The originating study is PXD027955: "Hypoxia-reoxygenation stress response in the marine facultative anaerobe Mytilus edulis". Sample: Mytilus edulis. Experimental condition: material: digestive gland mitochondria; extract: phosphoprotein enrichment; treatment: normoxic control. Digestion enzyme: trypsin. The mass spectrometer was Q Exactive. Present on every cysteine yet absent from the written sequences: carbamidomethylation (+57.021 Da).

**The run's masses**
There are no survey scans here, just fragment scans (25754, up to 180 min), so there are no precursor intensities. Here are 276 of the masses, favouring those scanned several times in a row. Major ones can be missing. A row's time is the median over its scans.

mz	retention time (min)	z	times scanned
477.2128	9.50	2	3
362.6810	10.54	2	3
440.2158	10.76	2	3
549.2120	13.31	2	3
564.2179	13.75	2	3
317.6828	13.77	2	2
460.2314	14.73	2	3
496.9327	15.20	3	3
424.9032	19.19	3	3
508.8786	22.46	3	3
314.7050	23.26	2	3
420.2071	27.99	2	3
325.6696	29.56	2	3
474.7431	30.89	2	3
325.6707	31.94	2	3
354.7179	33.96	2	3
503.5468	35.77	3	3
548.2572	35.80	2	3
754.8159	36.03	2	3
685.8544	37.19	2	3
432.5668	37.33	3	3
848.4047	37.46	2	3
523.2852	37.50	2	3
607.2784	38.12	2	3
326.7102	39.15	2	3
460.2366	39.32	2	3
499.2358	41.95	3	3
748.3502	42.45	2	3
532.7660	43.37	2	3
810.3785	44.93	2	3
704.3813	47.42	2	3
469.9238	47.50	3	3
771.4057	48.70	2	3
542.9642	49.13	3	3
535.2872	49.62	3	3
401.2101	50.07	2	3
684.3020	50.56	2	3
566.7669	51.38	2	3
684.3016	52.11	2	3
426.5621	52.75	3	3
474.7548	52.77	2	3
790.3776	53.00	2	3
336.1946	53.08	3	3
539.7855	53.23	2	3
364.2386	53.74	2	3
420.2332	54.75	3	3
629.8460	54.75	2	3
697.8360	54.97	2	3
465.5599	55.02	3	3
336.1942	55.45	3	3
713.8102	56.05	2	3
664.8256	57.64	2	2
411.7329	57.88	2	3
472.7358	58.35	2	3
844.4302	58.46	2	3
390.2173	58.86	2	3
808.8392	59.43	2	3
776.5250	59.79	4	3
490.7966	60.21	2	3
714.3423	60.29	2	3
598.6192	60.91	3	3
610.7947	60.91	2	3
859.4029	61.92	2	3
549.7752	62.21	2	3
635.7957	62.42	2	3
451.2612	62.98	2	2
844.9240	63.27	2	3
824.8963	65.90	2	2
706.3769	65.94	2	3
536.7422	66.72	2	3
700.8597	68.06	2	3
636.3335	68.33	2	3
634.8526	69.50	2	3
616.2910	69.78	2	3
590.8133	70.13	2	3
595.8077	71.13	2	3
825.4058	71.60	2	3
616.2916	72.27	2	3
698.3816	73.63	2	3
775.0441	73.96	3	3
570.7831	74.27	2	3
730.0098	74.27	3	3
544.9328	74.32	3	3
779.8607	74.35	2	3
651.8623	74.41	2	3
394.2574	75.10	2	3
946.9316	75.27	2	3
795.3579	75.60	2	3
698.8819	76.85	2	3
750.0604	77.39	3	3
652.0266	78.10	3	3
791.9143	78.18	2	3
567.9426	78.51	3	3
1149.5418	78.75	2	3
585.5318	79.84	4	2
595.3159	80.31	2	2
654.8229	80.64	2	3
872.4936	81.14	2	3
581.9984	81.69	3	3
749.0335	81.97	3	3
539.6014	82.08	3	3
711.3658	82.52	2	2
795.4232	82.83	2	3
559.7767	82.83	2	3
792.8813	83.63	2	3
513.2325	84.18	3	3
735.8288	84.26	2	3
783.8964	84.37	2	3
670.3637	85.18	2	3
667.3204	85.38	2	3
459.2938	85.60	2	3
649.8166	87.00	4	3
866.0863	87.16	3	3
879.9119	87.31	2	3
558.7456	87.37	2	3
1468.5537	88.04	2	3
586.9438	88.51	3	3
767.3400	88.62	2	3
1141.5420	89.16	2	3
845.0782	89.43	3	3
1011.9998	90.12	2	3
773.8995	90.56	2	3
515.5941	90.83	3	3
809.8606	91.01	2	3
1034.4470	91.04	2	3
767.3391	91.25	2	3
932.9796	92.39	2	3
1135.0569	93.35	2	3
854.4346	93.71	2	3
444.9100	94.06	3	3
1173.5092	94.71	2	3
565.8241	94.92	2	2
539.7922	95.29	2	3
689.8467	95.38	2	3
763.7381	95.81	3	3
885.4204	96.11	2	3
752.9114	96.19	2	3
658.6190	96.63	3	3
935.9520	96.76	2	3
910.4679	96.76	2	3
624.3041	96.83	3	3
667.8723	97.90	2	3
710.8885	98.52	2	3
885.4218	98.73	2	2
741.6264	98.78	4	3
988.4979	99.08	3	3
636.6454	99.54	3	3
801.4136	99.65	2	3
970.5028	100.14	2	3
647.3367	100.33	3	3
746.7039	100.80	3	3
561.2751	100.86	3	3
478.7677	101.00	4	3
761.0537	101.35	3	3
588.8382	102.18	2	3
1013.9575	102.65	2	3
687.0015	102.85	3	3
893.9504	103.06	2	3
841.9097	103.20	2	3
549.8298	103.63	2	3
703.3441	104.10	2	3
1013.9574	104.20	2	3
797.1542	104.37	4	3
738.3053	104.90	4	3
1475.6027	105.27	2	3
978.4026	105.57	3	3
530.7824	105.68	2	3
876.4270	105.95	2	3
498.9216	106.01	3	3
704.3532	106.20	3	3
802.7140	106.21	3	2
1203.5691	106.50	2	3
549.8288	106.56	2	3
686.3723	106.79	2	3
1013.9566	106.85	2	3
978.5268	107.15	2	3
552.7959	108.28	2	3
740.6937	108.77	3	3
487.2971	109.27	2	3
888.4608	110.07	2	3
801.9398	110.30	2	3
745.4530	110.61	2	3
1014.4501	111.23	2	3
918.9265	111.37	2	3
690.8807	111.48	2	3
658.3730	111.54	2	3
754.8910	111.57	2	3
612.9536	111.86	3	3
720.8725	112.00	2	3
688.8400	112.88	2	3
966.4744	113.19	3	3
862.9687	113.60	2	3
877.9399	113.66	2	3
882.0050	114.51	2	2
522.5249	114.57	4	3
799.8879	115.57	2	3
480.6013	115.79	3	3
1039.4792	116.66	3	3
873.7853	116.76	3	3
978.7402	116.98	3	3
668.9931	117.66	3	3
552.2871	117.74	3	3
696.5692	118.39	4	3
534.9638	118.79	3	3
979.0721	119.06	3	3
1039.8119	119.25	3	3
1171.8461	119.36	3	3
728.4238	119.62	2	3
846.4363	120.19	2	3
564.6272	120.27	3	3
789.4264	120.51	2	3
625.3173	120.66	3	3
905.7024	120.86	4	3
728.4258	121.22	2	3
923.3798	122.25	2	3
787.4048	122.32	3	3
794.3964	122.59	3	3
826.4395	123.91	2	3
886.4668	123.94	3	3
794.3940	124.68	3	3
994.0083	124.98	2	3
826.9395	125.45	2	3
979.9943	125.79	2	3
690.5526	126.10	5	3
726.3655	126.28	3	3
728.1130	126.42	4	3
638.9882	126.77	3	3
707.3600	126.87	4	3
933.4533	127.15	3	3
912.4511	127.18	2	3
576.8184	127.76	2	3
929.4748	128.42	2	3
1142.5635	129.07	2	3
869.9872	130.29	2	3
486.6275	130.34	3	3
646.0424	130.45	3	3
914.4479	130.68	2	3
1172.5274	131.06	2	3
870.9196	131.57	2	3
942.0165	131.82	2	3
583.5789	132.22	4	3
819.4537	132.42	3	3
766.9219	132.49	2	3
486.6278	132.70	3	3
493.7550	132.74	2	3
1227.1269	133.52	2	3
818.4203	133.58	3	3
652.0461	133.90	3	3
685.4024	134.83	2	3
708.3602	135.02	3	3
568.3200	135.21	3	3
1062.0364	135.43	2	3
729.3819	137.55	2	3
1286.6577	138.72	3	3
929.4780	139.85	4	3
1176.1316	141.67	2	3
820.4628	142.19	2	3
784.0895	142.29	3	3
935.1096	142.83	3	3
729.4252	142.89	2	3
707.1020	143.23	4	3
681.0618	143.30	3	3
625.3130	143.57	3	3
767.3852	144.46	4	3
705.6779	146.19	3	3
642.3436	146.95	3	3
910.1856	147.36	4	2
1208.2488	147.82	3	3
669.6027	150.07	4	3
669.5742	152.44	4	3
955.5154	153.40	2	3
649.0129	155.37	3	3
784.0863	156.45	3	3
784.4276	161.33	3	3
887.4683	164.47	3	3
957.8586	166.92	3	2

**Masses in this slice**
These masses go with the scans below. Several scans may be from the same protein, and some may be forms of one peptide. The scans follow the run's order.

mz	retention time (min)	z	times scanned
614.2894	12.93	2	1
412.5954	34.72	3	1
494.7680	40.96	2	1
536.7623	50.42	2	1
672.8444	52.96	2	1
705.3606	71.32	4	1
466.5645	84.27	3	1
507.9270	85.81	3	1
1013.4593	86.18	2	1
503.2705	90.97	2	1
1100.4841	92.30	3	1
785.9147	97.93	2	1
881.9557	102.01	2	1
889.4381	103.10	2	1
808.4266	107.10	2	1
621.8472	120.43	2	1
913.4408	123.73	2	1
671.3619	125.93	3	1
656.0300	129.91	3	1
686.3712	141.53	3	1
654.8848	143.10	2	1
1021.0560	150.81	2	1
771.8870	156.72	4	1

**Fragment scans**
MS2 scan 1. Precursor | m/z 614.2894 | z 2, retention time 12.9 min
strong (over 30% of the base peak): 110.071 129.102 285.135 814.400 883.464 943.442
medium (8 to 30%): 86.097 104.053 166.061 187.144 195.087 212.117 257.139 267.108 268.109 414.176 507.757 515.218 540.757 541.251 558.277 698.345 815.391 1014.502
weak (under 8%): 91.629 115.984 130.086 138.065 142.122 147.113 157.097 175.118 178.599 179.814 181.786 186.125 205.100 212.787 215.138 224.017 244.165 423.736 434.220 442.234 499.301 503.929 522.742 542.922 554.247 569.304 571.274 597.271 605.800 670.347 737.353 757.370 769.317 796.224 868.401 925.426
Plausible peptides: {"FHEGSVHCVR": "99%"}
From: Uncharacterized protein (MEDL_47722, A0A8S3TN38)
Peak annotations: 110.07: imm. H, 175.12: y1, 257.14: a2, 267.11: HE internal, 285.14: b2, 414.18: b3, 434.22: y3, 540.76: y9^2, 554.25: y4-NH3, 571.27: y4, 670.35: y5, 757.37: y6, 814.40: y7, 925.43: y8-H2O, 943.44: y8

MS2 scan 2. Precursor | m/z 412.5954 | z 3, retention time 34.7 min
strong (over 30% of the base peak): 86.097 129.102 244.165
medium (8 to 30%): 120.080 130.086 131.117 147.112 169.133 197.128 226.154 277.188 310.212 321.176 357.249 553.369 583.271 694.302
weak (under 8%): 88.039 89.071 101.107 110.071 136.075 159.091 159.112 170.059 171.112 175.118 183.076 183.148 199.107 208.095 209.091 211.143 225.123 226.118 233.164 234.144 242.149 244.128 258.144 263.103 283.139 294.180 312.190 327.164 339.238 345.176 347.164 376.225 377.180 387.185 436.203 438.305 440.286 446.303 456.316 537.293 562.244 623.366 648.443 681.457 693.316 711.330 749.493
Plausible peptides: {"DKTPLKPVIPK": "99%"}
From: 2-hydroxyacyl-CoA lyase 2 (MEDL_56214, A0A8S3UCU0)
Peak annotations: 86.10: imm. L/I, 88.04: a1, 101.11: imm. K, 129.10: y1-H2O, 130.09: y1-NH3, 147.11: y1, 226.12: b2-H2O, 226.15: y2-H2O, 244.13: b2, 244.17: y2, 277.19: y5^2, 294.18: TPL-H2O internal, 310.21: PVI internal, 312.19: TPL internal, 327.16: b3-H2O, 339.24: y3-H2O, 345.18: b3, 357.25: y3, 438.31: y4-H2O, 440.29: KTPL internal, 446.30: y8^2, 456.32: y4, 553.37: y5, 648.44: PLKPVI internal, 681.46: y6

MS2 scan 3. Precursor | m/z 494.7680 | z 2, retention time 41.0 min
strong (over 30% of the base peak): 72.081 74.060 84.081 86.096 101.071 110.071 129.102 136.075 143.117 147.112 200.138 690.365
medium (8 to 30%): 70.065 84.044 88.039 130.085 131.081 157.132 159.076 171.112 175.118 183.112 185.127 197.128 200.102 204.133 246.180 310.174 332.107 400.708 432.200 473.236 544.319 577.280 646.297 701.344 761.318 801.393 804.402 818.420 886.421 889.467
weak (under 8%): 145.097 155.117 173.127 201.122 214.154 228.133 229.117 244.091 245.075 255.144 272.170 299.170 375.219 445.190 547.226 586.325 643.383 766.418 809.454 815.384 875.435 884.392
Plausible peptides: {"VAQLSDEVK": "99%"}
From: NAP1L1 (MEDL_5331, A0A8S3Q040)
Peak annotations: 72.08: imm. V, 84.04: imm. E-H2O, 84.08: imm. K-NH3, 86.10: imm. L/I, 88.04: imm. D, 101.07: imm. Q, 129.10: y1-H2O, 130.09: y1-NH3, 143.12: a2, 147.11: y1, 171.11: b2, 246.18: y2, 299.17: b3, 332.11: SDE internal, 375.22: y3, 400.71: y7-H2O^2, 445.19: LSDE internal, 577.28: y5, 690.37: y6, 801.39: y7-NH3, 818.42: y7

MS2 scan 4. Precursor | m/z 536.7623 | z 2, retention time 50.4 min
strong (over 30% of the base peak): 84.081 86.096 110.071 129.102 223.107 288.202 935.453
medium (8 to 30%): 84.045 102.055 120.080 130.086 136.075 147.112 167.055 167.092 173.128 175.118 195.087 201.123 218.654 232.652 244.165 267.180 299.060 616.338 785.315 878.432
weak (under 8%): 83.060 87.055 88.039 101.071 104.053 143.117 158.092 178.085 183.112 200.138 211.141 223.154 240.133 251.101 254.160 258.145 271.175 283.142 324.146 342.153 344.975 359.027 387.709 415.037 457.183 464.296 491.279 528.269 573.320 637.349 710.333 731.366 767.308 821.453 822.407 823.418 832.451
Plausible peptides: {"HGFDNVDIR": "99%"}
From: Nucleoside diphosphate-linked moiety X motif 6 (MEDL_36515, A0A8S3SU93)
Peak annotations: 86.10: imm. L/I, 87.06: imm. N, 88.04: imm. D, 110.07: imm. H, 120.08: imm. F, 158.09: y1-NH3, 167.09: a2, 175.12: y1, 195.09: b2, 271.18: y2-NH3, 288.20: y2, 324.15: b3-H2O, 342.15: b3, 457.18: b4, 616.34: y5, 731.37: y6, 767.31: b7-H2O, 785.32: b7, 878.43: y7, 935.45: y8

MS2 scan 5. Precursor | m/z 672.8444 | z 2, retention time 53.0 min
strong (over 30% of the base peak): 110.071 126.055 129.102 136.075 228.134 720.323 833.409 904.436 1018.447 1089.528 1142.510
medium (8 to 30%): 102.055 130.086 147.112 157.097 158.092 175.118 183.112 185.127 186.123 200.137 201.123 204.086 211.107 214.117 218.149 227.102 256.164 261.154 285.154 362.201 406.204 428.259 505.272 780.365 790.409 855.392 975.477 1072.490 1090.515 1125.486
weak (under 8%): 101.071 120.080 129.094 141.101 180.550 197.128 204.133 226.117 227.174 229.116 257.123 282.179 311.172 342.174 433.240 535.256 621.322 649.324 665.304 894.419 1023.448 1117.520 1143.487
Plausible peptides: {"GVVNAALGQESGSR": "99%"}
From: TTC26 (MEDL_55745, A0A8S3UCS2)
Peak annotations: 101.07: imm. Q, 102.06: imm. E, 129.10: a2, 157.10: b2, 158.09: y1-NH3, 175.12: y1, 256.16: b3, 257.12: NAA internal, 285.15: VNA internal, 406.20: y4, 720.32: y7, 833.41: y8, 904.44: y9, 975.48: y10, 1072.49: y11-NH3, 1089.53: y11

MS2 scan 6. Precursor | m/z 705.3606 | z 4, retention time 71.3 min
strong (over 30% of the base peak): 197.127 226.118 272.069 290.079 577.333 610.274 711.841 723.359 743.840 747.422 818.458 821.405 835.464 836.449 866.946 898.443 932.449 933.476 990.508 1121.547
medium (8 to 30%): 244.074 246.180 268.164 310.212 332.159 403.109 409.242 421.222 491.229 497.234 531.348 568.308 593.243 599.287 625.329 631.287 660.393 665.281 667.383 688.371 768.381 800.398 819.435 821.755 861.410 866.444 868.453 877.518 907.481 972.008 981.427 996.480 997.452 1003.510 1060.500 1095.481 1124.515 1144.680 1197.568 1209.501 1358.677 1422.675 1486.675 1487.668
Plausible peptides: not identified

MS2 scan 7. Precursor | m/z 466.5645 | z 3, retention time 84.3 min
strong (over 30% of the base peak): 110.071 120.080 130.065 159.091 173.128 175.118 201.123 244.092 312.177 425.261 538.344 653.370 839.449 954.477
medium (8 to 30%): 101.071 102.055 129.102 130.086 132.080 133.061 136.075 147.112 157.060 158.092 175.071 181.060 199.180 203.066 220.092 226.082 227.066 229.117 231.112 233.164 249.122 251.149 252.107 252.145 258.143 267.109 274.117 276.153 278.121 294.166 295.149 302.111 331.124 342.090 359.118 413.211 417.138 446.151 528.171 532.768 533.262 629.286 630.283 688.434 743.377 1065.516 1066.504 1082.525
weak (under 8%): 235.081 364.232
Plausible peptides: {"ISDQDWDLIHR": "99%"}
From: Peroxisomal multifunctional enzyme type 2 (MEDL_66779, A0A8S3VDI8)
Peak annotations: 101.07: imm. Q, 110.07: imm. H, 158.09: y1-NH3, 159.09: imm. W, 173.13: a2, 175.07: SD-CO internal, 175.12: y1, 201.12: b2, 203.07: SD internal, 229.12: DL internal, 244.09: DQ internal, 251.15: IH internal, 274.12: DW-CO internal, 294.17: y2-H2O, 295.15: y2-NH3, 302.11: DW internal, 312.18: y2, 331.12: SDQ internal, 359.12: DQD internal, 364.23: LIH internal, 417.14: DWD internal, 425.26: y3, 446.15: SDQD internal, 532.77: y8-H2O^2, 533.26: y8-NH3^2, 538.34: y4, 653.37: y5, 839.45: y6, 954.48: y7, 1065.52: y8-NH3, 1082.53: y8

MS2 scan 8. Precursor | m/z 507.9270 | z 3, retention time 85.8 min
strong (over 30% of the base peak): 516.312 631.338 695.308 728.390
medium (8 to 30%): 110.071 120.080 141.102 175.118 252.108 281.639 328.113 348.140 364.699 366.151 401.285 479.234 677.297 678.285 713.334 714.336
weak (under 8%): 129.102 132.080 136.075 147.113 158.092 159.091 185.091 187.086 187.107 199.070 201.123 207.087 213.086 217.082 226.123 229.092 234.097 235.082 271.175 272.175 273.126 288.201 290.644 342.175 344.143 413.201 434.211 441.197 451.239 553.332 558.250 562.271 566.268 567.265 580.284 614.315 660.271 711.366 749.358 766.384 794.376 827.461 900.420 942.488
Plausible peptides: {"HNNLTDVPDDILR": "99%"}
From: SCRIB (MEDL_7236, A0A8S3QBG6)
Peak annotations: 110.07: imm. H, 158.09: y1-NH3, 175.12: y1, 185.09: PD-CO internal, 199.07: TD-H2O internal, 213.09: PD internal, 217.08: TD internal, 229.09: NN internal, 234.10: b2-H2O, 235.08: b2-NH3, 252.11: b2, 271.18: y2-NH3, 281.64: b5-H2O^2, 288.20: y2, 290.64: b5^2, 328.11: PDD internal, 342.18: NNL internal, 344.14: DDI internal, 348.14: b3-H2O, 364.70: y6^2, 366.15: b3, 401.29: y3, 413.20: TDVP internal, 441.20: PDDI internal, 451.24: a4, 479.23: b4, 516.31: y4, 562.27: b5-H2O, 580.28: b5, 614.32: y5-NH3, 631.34: y5, 677.30: b6-H2O, 678.29: b6-NH3, 695.31: b6, 711.37: y6-NH3, 728.39: y6, 766.38: a7, 794.38: b7, 827.46: y7, 942.49: y8

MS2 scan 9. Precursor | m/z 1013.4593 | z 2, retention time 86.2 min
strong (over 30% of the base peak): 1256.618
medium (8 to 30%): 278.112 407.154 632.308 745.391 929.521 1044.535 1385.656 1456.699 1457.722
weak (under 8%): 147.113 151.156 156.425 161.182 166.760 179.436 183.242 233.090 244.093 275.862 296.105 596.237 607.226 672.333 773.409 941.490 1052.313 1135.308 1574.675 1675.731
Plausible peptides: {"YNEYAEPDDAILGGAGSQR": "99%"}
From: Uncharacterized protein (MEDL_62037, A0A8S3UXP8)
Peak annotations: 244.09: NE internal, 278.11: b2, 407.15: b3, 632.31: y7, 745.39: y8, 929.52: y10, 1044.54: y11, 1256.62: y13, 1385.66: y14, 1456.70: y15

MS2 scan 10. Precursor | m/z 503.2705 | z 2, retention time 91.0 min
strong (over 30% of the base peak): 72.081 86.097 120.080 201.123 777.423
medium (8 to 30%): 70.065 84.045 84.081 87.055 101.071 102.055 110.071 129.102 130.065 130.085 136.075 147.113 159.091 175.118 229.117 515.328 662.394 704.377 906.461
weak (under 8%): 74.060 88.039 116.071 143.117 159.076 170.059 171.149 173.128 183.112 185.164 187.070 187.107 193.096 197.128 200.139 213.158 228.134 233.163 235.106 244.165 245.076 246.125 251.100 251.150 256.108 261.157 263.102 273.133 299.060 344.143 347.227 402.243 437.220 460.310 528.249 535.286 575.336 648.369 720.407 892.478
Plausible peptides: {"VEDFLNLR": "99%"}
From: TTC26 (MEDL_55745, A0A8S3UCS2)
Peak annotations: 72.08: imm. V, 84.05: imm. E-H2O, 86.10: imm. L/I, 87.06: imm. N, 88.04: imm. D, 102.06: imm. E, 120.08: imm. F, 175.12: y1, 200.14: LN-CO internal, 201.12: a2, 228.13: LN internal, 229.12: b2, 233.16: FL-CO internal, 235.11: DF-CO internal, 245.08: ED internal, 261.16: FL internal, 263.10: DF internal, 344.14: b3, 402.24: y3, 515.33: y4, 662.39: y5, 777.42: y6, 906.46: y7

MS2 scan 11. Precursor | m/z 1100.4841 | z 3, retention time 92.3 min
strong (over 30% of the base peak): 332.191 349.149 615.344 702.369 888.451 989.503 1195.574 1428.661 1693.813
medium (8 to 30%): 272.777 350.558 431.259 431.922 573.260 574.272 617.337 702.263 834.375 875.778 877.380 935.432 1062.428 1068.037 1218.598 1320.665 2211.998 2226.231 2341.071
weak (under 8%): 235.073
Plausible peptides: {"QGYLQGDDTTYTCSATSETTQTWSPSVNAK with an M+2 precursor": "65%", "QGYLQ(deam)GDDTTYTCSATSETTQTWSPSVNAK with an M+1 precursor": "25%"}
From: Uncharacterized protein (MEDL_47722, A0A8S3TN38)
Peak annotations (top candidate): 332.19: y3, 349.15: b3, 431.26: y4, 573.26: b5-NH3, 615.34: y6, 702.37: y7, 888.45: y8, 989.50: y9, 1062.43: b10-NH3, 1218.60: y11

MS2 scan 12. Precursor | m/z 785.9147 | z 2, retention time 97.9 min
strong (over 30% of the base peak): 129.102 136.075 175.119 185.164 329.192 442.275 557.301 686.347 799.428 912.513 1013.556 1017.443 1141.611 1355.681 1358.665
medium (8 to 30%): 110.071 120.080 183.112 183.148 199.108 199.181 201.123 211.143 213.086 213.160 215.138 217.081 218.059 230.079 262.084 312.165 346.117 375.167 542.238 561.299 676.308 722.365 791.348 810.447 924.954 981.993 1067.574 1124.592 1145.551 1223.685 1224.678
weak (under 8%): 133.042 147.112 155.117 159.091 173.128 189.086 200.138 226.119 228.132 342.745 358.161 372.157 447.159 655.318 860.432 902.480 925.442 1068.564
Plausible peptides: {"LVGCQTLLEDIPGR": "99%"}
From: protein kinase C (MEDL_14788, A0A8S3QU17)
Peak annotations: 133.04: imm. C(cam), 175.12: y1, 183.15: IP-CO internal, 185.16: a2, 211.14: IP internal, 213.16: b2, 215.14: TL internal, 218.06: GC internal, 312.17: y3-NH3, 329.19: y3, 346.12: GCQ internal, 358.16: LED internal, 442.28: y4, 557.30: y5, 686.35: y6, 799.43: y7, 912.51: y8, 1013.56: y9, 1124.59: y10-NH3, 1141.61: y10, 1358.67: y12

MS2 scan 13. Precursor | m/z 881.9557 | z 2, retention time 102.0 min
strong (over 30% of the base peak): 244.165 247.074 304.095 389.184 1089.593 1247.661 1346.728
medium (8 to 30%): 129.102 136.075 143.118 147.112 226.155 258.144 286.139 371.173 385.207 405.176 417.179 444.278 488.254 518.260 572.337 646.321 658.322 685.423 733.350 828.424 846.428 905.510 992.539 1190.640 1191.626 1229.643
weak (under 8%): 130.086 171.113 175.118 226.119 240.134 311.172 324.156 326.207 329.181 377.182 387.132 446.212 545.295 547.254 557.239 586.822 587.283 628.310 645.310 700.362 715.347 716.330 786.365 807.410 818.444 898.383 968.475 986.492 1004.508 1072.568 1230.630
Plausible peptides: {"MDGIVGTPSGYIQSLPK": "99%"}
From: NAP1L1 (MEDL_5331, A0A8S3Q040)
Peak annotations: 129.10: y1-H2O, 130.09: y1-NH3, 136.08: imm. Y, 143.12: GI-CO internal, 147.11: y1, 171.11: GI internal, 226.16: y2-H2O, 240.13: VGT-H2O internal, 244.17: y2, 247.07: b2, 258.14: VGT internal, 286.14: DGI internal, 304.10: b3, 311.17: IQS-H2O internal, 329.18: IQS internal, 385.21: DGIV internal, 389.18: a4, 405.18: PSGY internal, 417.18: b4, 444.28: y4, 518.26: PSGYI internal, 545.30: y10^2, 572.34: y5, 586.82: y11-H2O^2, 646.32: PSGYIQ internal, 685.42: y6, 905.51: y8, 992.54: y9, 1072.57: y10-NH3, 1089.59: y10, 1190.64: y11, 1229.64: y12-H2O, 1230.63: y12-NH3, 1247.66: y12, 1346.73: y13

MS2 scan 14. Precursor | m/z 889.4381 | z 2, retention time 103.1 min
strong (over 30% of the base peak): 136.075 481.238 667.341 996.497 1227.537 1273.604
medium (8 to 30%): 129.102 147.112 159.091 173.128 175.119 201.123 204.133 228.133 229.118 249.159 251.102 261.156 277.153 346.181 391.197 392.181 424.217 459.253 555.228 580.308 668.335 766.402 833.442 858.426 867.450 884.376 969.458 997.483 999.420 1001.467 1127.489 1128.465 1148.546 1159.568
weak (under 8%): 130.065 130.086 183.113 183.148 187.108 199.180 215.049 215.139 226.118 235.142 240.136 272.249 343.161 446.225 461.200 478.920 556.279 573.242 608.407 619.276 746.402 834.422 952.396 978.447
Plausible peptides: {"LDYLNYETVSVGYGGK": "99%"}
From: 2-hydroxyacyl-CoA lyase 2 (MEDL_56214, A0A8S3UCU0)
Peak annotations: 129.10: y1-H2O, 130.09: y1-NH3, 136.08: imm. Y, 147.11: y1, 187.11: y2-NH3, 201.12: a2, 204.13: y2, 228.13: LN internal, 229.12: b2, 249.16: YL-CO internal, 261.16: y3, 277.15: YL internal, 391.20: YLN internal, 392.18: b3, 424.22: y4, 481.24: y5, 580.31: y6, 667.34: y7, 766.40: y8, 867.45: y9, 996.50: y10, 1159.57: y11, 1273.60: y12

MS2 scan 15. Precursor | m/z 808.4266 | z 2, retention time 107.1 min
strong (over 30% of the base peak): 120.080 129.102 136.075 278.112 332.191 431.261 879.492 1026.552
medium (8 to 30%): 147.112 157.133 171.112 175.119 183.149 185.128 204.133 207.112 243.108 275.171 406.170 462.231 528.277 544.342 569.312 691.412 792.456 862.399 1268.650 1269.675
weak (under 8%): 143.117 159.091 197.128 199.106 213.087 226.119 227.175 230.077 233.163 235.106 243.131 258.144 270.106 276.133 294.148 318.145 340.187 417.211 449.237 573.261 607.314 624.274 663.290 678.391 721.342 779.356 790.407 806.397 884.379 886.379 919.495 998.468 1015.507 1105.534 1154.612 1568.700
Plausible peptides: {"IAYNQFSTFIVGAGK": "99%"}
From: Peroxisomal multifunctional enzyme type 2 (MEDL_66779, A0A8S3VDI8)
Peak annotations: 120.08: imm. F, 129.10: y1-H2O, 136.08: imm. Y, 147.11: y1, 157.13: a2, 185.13: b2, 204.13: y2, 207.11: AY-CO internal, 235.11: AY internal, 243.11: NQ internal, 258.14: y3-NH3, 275.17: y3, 276.13: QF internal, 278.11: YN internal, 332.19: y4, 406.17: YNQ internal, 431.26: y5, 449.24: STFI internal, 462.23: b4, 544.34: y6, 573.26: b5-NH3, 691.41: y7, 792.46: y8, 879.49: y9, 1026.55: y10, 1154.61: y11, 1268.65: y12

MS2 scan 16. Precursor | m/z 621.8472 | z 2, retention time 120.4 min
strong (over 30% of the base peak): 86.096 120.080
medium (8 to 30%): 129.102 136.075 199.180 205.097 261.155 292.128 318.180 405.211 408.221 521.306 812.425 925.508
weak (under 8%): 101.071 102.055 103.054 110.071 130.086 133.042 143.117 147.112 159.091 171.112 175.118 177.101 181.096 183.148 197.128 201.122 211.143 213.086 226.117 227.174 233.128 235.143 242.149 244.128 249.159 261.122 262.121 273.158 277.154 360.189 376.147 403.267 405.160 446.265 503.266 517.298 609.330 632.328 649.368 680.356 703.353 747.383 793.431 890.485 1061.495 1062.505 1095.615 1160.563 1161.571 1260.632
Plausible peptides: {"FGIIYQLFNK": "99%"}
From: 2-hydroxyacyl-CoA lyase 2 (MEDL_56214, A0A8S3UCU0)
Peak annotations: 86.10: imm. L/I, 101.07: imm. Q, 120.08: imm. F, 129.10: y1-H2O, 130.09: y1-NH3, 136.08: imm. Y, 143.12: GI-CO internal, 147.11: y1, 171.11: GI internal, 177.10: a2, 199.18: II-CO internal, 205.10: b2, 227.17: II internal, 242.15: QL internal, 244.13: y2-NH3, 249.16: IY-CO internal, 261.16: y2, 277.15: IY internal, 292.13: YQ internal, 318.18: b3, 405.21: IYQ internal, 408.22: y3, 521.31: y4, 649.37: y5, 812.43: y6, 925.51: y7, 1095.62: y9

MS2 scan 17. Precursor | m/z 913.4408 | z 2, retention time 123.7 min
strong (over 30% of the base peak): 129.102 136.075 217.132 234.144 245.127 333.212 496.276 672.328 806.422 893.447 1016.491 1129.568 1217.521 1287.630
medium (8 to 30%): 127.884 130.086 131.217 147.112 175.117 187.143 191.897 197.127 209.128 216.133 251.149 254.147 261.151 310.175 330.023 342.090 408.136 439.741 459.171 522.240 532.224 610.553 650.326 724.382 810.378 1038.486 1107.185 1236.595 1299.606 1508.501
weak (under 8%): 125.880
Plausible peptides: {"FPFM(ox)GTIYEN(deam)LYVSK": "95%"}
From: Uncharacterized protein (MEDL_47722, A0A8S3TN38)
Peak annotations: 129.10: y1-H2O, 130.09: y1-NH3, 136.08: imm. Y, 147.11: y1, 216.13: y2-H2O, 217.13: a2, 234.14: y2, 245.13: b2, 333.21: y3, 408.14: YEN(deam) internal, 496.28: y4, 724.38: y6, 810.38: b7, 1016.49: y8, 1038.49: b9-CH4SO, 1129.57: y9, 1217.52: b10, 1287.63: y11

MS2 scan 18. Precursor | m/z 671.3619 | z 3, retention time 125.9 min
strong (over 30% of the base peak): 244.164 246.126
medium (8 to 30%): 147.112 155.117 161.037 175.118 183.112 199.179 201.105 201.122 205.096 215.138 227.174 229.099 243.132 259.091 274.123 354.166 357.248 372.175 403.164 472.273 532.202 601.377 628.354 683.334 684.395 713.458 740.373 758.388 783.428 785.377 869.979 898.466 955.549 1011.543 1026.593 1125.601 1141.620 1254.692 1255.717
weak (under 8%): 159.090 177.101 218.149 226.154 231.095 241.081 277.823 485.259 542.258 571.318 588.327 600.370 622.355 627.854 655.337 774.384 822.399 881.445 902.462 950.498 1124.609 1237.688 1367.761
Plausible peptides: {"CLEELLLDANQLKDLPK": "99%"}
From: SCRIB (MEDL_7236, A0A8S3QBG6)
Peak annotations: 147.11: y1, 199.18: LL-CO internal, 215.14: LE-CO internal, 226.15: y2-H2O, 227.17: LL internal, 231.10: EE-CO internal, 241.08: EE-H2O internal, 243.13: LE internal, 244.16: y2, 246.13: a2, 259.09: EE internal, 274.12: b2, 354.17: LEE-H2O internal, 357.25: y3, 372.18: LEE internal, 403.16: b3, 472.27: y4, 485.26: LEEL internal, 532.20: b4, 571.32: y10^2, 600.37: y5, 627.85: y11^2, 684.40: y12^2, 713.46: y6, 740.37: b6-H2O, 869.98: y15^2, 955.55: y8, 1026.59: y9, 1124.61: y10-NH3, 1141.62: y10, 1237.69: y11-NH3, 1254.69: y11

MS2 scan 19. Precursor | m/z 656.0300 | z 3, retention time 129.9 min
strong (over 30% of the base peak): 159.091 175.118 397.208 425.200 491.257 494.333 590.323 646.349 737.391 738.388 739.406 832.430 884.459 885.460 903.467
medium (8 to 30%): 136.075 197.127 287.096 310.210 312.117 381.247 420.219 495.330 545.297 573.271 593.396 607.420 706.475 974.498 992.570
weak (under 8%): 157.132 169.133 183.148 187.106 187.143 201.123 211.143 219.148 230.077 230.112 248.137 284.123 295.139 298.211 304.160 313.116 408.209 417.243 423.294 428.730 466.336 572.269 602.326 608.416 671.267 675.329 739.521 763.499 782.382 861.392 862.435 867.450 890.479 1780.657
Plausible peptides: {"IPVIALVGNDAAWTQIER": "99%"}
From: 2-hydroxyacyl-CoA lyase 2 (MEDL_56214, A0A8S3UCU0)
Peak annotations: 159.09: imm. W, 169.13: PV-CO internal, 175.12: y1, 183.15: a2, 197.13: PV internal, 211.14: b2, 230.08: ND internal, 230.11: TQ internal, 287.10: GND internal, 298.21: IAL internal, 304.16: y2, 310.21: b3, 381.25: PVIA internal, 408.21: y6-NH3^2, 417.24: y3, 423.29: b4, 466.34: a5, 494.33: b5, 545.30: y4, 593.40: PVIALV internal, 607.42: b6, 646.35: y5, 706.48: b7, 763.50: b8, 832.43: y6, 885.46: y7-H2O, 903.47: y7, 974.50: y8, 992.57: b10

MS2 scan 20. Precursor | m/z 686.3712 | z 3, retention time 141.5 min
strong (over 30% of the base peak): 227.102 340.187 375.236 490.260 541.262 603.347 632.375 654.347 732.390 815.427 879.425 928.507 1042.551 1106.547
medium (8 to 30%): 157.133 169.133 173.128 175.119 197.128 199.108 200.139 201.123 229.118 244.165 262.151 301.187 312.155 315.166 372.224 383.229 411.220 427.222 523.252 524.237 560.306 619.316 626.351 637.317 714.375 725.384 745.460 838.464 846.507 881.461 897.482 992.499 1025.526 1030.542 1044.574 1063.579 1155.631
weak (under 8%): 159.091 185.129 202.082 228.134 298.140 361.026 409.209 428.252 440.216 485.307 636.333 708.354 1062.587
Plausible peptides: {"IAPEISNLINLM(ox)ELDISR": "99%"}
From: SCRIB (MEDL_7236, A0A8S3QBG6)
Peak annotations: 157.13: a2, 175.12: y1, 185.13: b2, 262.15: y2, 298.14: APE internal, 315.17: ISN internal, 340.19: PEI internal, 375.24: y3, 383.23: a4, 411.22: b4, 427.22: PEIS internal, 428.25: ISNL internal, 440.22: y7^2, 490.26: y4, 541.26: PEISN internal, 603.35: y5, 654.35: PEISNL internal, 708.35: b7-NH3, 714.38: y6-H2O, 725.38: b7, 732.39: y6, 815.43: y14-NH3^2, 838.46: b8, 879.43: y7, 928.51: y8-CH4SO, 1042.55: y9-CH4SO, 1106.55: y9, 1155.63: y10-CH4SO

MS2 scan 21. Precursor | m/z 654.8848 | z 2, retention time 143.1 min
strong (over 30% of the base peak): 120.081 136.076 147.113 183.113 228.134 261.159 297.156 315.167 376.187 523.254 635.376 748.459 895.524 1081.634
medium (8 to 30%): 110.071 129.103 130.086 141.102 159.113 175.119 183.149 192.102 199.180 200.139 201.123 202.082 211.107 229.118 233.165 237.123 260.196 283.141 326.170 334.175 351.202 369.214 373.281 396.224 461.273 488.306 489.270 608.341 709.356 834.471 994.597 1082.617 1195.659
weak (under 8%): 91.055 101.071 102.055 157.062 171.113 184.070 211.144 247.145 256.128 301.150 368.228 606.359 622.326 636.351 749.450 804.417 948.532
Plausible peptides: {"INSVFLFDILK": "99%"}
From: Peroxisomal multifunctional enzyme type 2 (MEDL_66779, A0A8S3VDI8)
Peak annotations: 120.08: imm. F, 129.10: y1-H2O, 130.09: y1-NH3, 147.11: y1, 184.07: NS-H2O internal, 200.14: a2, 201.12: DI-CO internal, 202.08: NS internal, 211.11: b2-NH3, 228.13: b2, 229.12: DI internal, 233.17: FL-CO internal, 247.15: VF internal, 260.20: y2, 261.16: FL internal, 283.14: NSV-H2O internal, 297.16: b3-H2O, 301.15: NSV internal, 315.17: b3, 334.18: SVF internal, 373.28: y3, 376.19: LFD internal, 396.22: b4-H2O, 488.31: y4, 489.27: LFDI internal, 523.25: FLFD internal, 635.38: y5, 748.46: y6, 895.52: y7, 994.60: y8, 1081.63: y9, 1195.66: y10

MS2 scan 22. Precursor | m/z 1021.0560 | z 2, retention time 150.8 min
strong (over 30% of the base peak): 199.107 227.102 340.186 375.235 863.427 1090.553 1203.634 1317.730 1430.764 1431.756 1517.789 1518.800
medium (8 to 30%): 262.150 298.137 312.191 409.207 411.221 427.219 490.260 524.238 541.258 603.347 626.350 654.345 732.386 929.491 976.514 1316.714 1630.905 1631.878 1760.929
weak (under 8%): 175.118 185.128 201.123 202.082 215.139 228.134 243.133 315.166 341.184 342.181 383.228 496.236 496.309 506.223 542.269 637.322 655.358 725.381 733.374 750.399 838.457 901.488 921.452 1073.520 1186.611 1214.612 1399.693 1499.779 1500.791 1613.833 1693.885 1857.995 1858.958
Against scan 20, the neutral mass is about 15.99 Da lighter. Recurring here: that scan's b7, b8, y1, y2, y3, y4, y5 and y6. Shifted by that mass: scan 20's y7 to 863.43, y9 to 1090.55.
Plausible peptides: {"IAPEISNLINLMELDISR": "99%"}
From: SCRIB (MEDL_7236, A0A8S3QBG6)
Peak annotations: 175.12: y1, 185.13: b2, 199.11: PE-CO internal, 201.12: IS internal, 202.08: SN internal, 215.14: EI-CO internal, 227.10: PE internal, 228.13: NL internal, 243.13: EI internal, 262.15: y2, 298.14: APE internal, 315.17: ISN internal, 340.19: PEI internal, 375.24: y3, 383.23: a4, 411.22: b4, 427.22: PEIS internal, 490.26: y4, 541.26: PEISN internal, 603.35: y5, 654.35: PEISNL internal, 725.38: b7, 732.39: y6, 750.40: y13-H2O^2, 838.46: b8, 863.43: y7, 976.51: y8, 1073.52: y9-NH3, 1090.55: y9, 1186.61: y10-NH3, 1203.63: y10, 1316.71: y11, 1430.76: y12, 1431.76: y12 M+1, 1499.78: y13-H2O, 1500.79: y13-H2O M+1, 1517.79: y13, 1518.80: y13 M+1, 1613.83: y14-NH3

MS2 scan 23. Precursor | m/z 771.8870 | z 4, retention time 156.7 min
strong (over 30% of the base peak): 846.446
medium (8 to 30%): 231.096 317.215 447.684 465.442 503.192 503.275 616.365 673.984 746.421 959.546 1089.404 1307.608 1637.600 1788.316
Plausible peptides: {"NSDM(ox)FWKPTIAIEGDVASFITELADGLK": "60%"}
From: 2-hydroxyacyl-CoA lyase 2 (MEDL_56214, A0A8S3UCU0), if the peptide is right
Peak annotations: 231.10: TE internal, 317.22: y3, 503.28: y5, 616.37: y6, 846.45: y8, 959.55: y9, 1307.61: b11

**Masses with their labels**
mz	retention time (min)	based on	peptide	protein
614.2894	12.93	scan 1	FHEGSVHCVR	Uncharacterized protein (A0A8S3TN38)
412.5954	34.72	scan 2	DKTPLKPVIPK	2-hydroxyacyl-CoA lyase 2 (A0A8S3UCU0)
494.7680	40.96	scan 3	VAQLSDEVK	NAP1L1 (A0A8S3Q040)
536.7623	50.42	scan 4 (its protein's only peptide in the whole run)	HGFDNVDIR	Nucleoside diphosphate-linked moiety X motif 6 (A0A8S3SU93) (rests on one peptide)
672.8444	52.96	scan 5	GVVNAALGQESGSR	TTC26 (A0A8S3UCS2)
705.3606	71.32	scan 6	unassigned	-
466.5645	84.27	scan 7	ISDQDWDLIHR	Peroxisomal multifunctional enzyme type 2 (A0A8S3VDI8)
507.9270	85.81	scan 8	HNNLTDVPDDILR	SCRIB (A0A8S3QBG6)
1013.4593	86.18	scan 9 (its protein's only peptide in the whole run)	YNEYAEPDDAILGGAGSQR	Uncharacterized protein (A0A8S3UXP8) (rests on one peptide)
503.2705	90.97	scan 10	VEDFLNLR	TTC26 (A0A8S3UCS2)
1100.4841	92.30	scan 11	QGYLQGDDTTYTCSATSETTQTWSPSVNAK with an M+2 precursor (uncertain)	Uncharacterized protein (A0A8S3TN38)
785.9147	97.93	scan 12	LVGCQTLLEDIPGR	protein kinase C (A0A8S3QU17)
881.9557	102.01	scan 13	MDGIVGTPSGYIQSLPK	NAP1L1 (A0A8S3Q040)
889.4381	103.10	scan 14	LDYLNYETVSVGYGGK	2-hydroxyacyl-CoA lyase 2 (A0A8S3UCU0)
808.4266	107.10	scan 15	IAYNQFSTFIVGAGK	Peroxisomal multifunctional enzyme type 2 (A0A8S3VDI8)
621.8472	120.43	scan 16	FGIIYQLFNK	2-hydroxyacyl-CoA lyase 2 (A0A8S3UCU0)
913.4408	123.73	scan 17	FPFM(ox)GTIYEN(deam)LYVSK	Uncharacterized protein (A0A8S3TN38)
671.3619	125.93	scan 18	CLEELLLDANQLKDLPK	SCRIB (A0A8S3QBG6)
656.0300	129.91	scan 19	IPVIALVGNDAAWTQIER	2-hydroxyacyl-CoA lyase 2 (A0A8S3UCU0)
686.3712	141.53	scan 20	IAPEISNLINLM(ox)ELDISR	SCRIB (A0A8S3QBG6)
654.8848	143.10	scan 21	INSVFLFDILK	Peroxisomal multifunctional enzyme type 2 (A0A8S3VDI8)
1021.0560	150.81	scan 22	IAPEISNLINLMELDISR	SCRIB (A0A8S3QBG6)
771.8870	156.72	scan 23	NSDM(ox)FWKPTIAIEGDVASFITELADGLK (uncertain)	2-hydroxyacyl-CoA lyase 2 (A0A8S3UCU0), if the peptide is right

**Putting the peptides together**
- Scans 1, 11 and 17: 3 peptides of Uncharacterized protein (MEDL_47722, A0A8S3TN38). These scans cover residues 49-63, 897-926 and 1461-1470 of its 1950 residues.
- Scans 2, 14, 16 and 19: 4 peptides of 2-hydroxyacyl-CoA lyase 2 (MEDL_56214, A0A8S3UCU0). These scans cover residues 36-45, 275-285, 557-574 and 588-603 of its 650 residues. Scan 23 may belong here too.
- Scans 3 and 13: 2 peptides of NAP1L1 (MEDL_5331, A0A8S3Q040). These scans cover residues 57-73 and 146-154 of its 406 residues.
- Scans 5 and 10: 2 peptides of TTC26 (MEDL_55745, A0A8S3UCS2). These scans cover residues 31-38 and 297-310 of its 529 residues.
- Scans 7, 15 and 21: 3 peptides of Peroxisomal multifunctional enzyme type 2 (MEDL_66779, A0A8S3VDI8). These scans cover residues 111-121, 446-460 and 608-618 of its 700 residues.
- Scans 8, 18, 20 and 22: 3 peptides of SCRIB (MEDL_7236, A0A8S3QBG6). These scans cover residues 22-34, 38-54 and 75-92 of its 230 residues.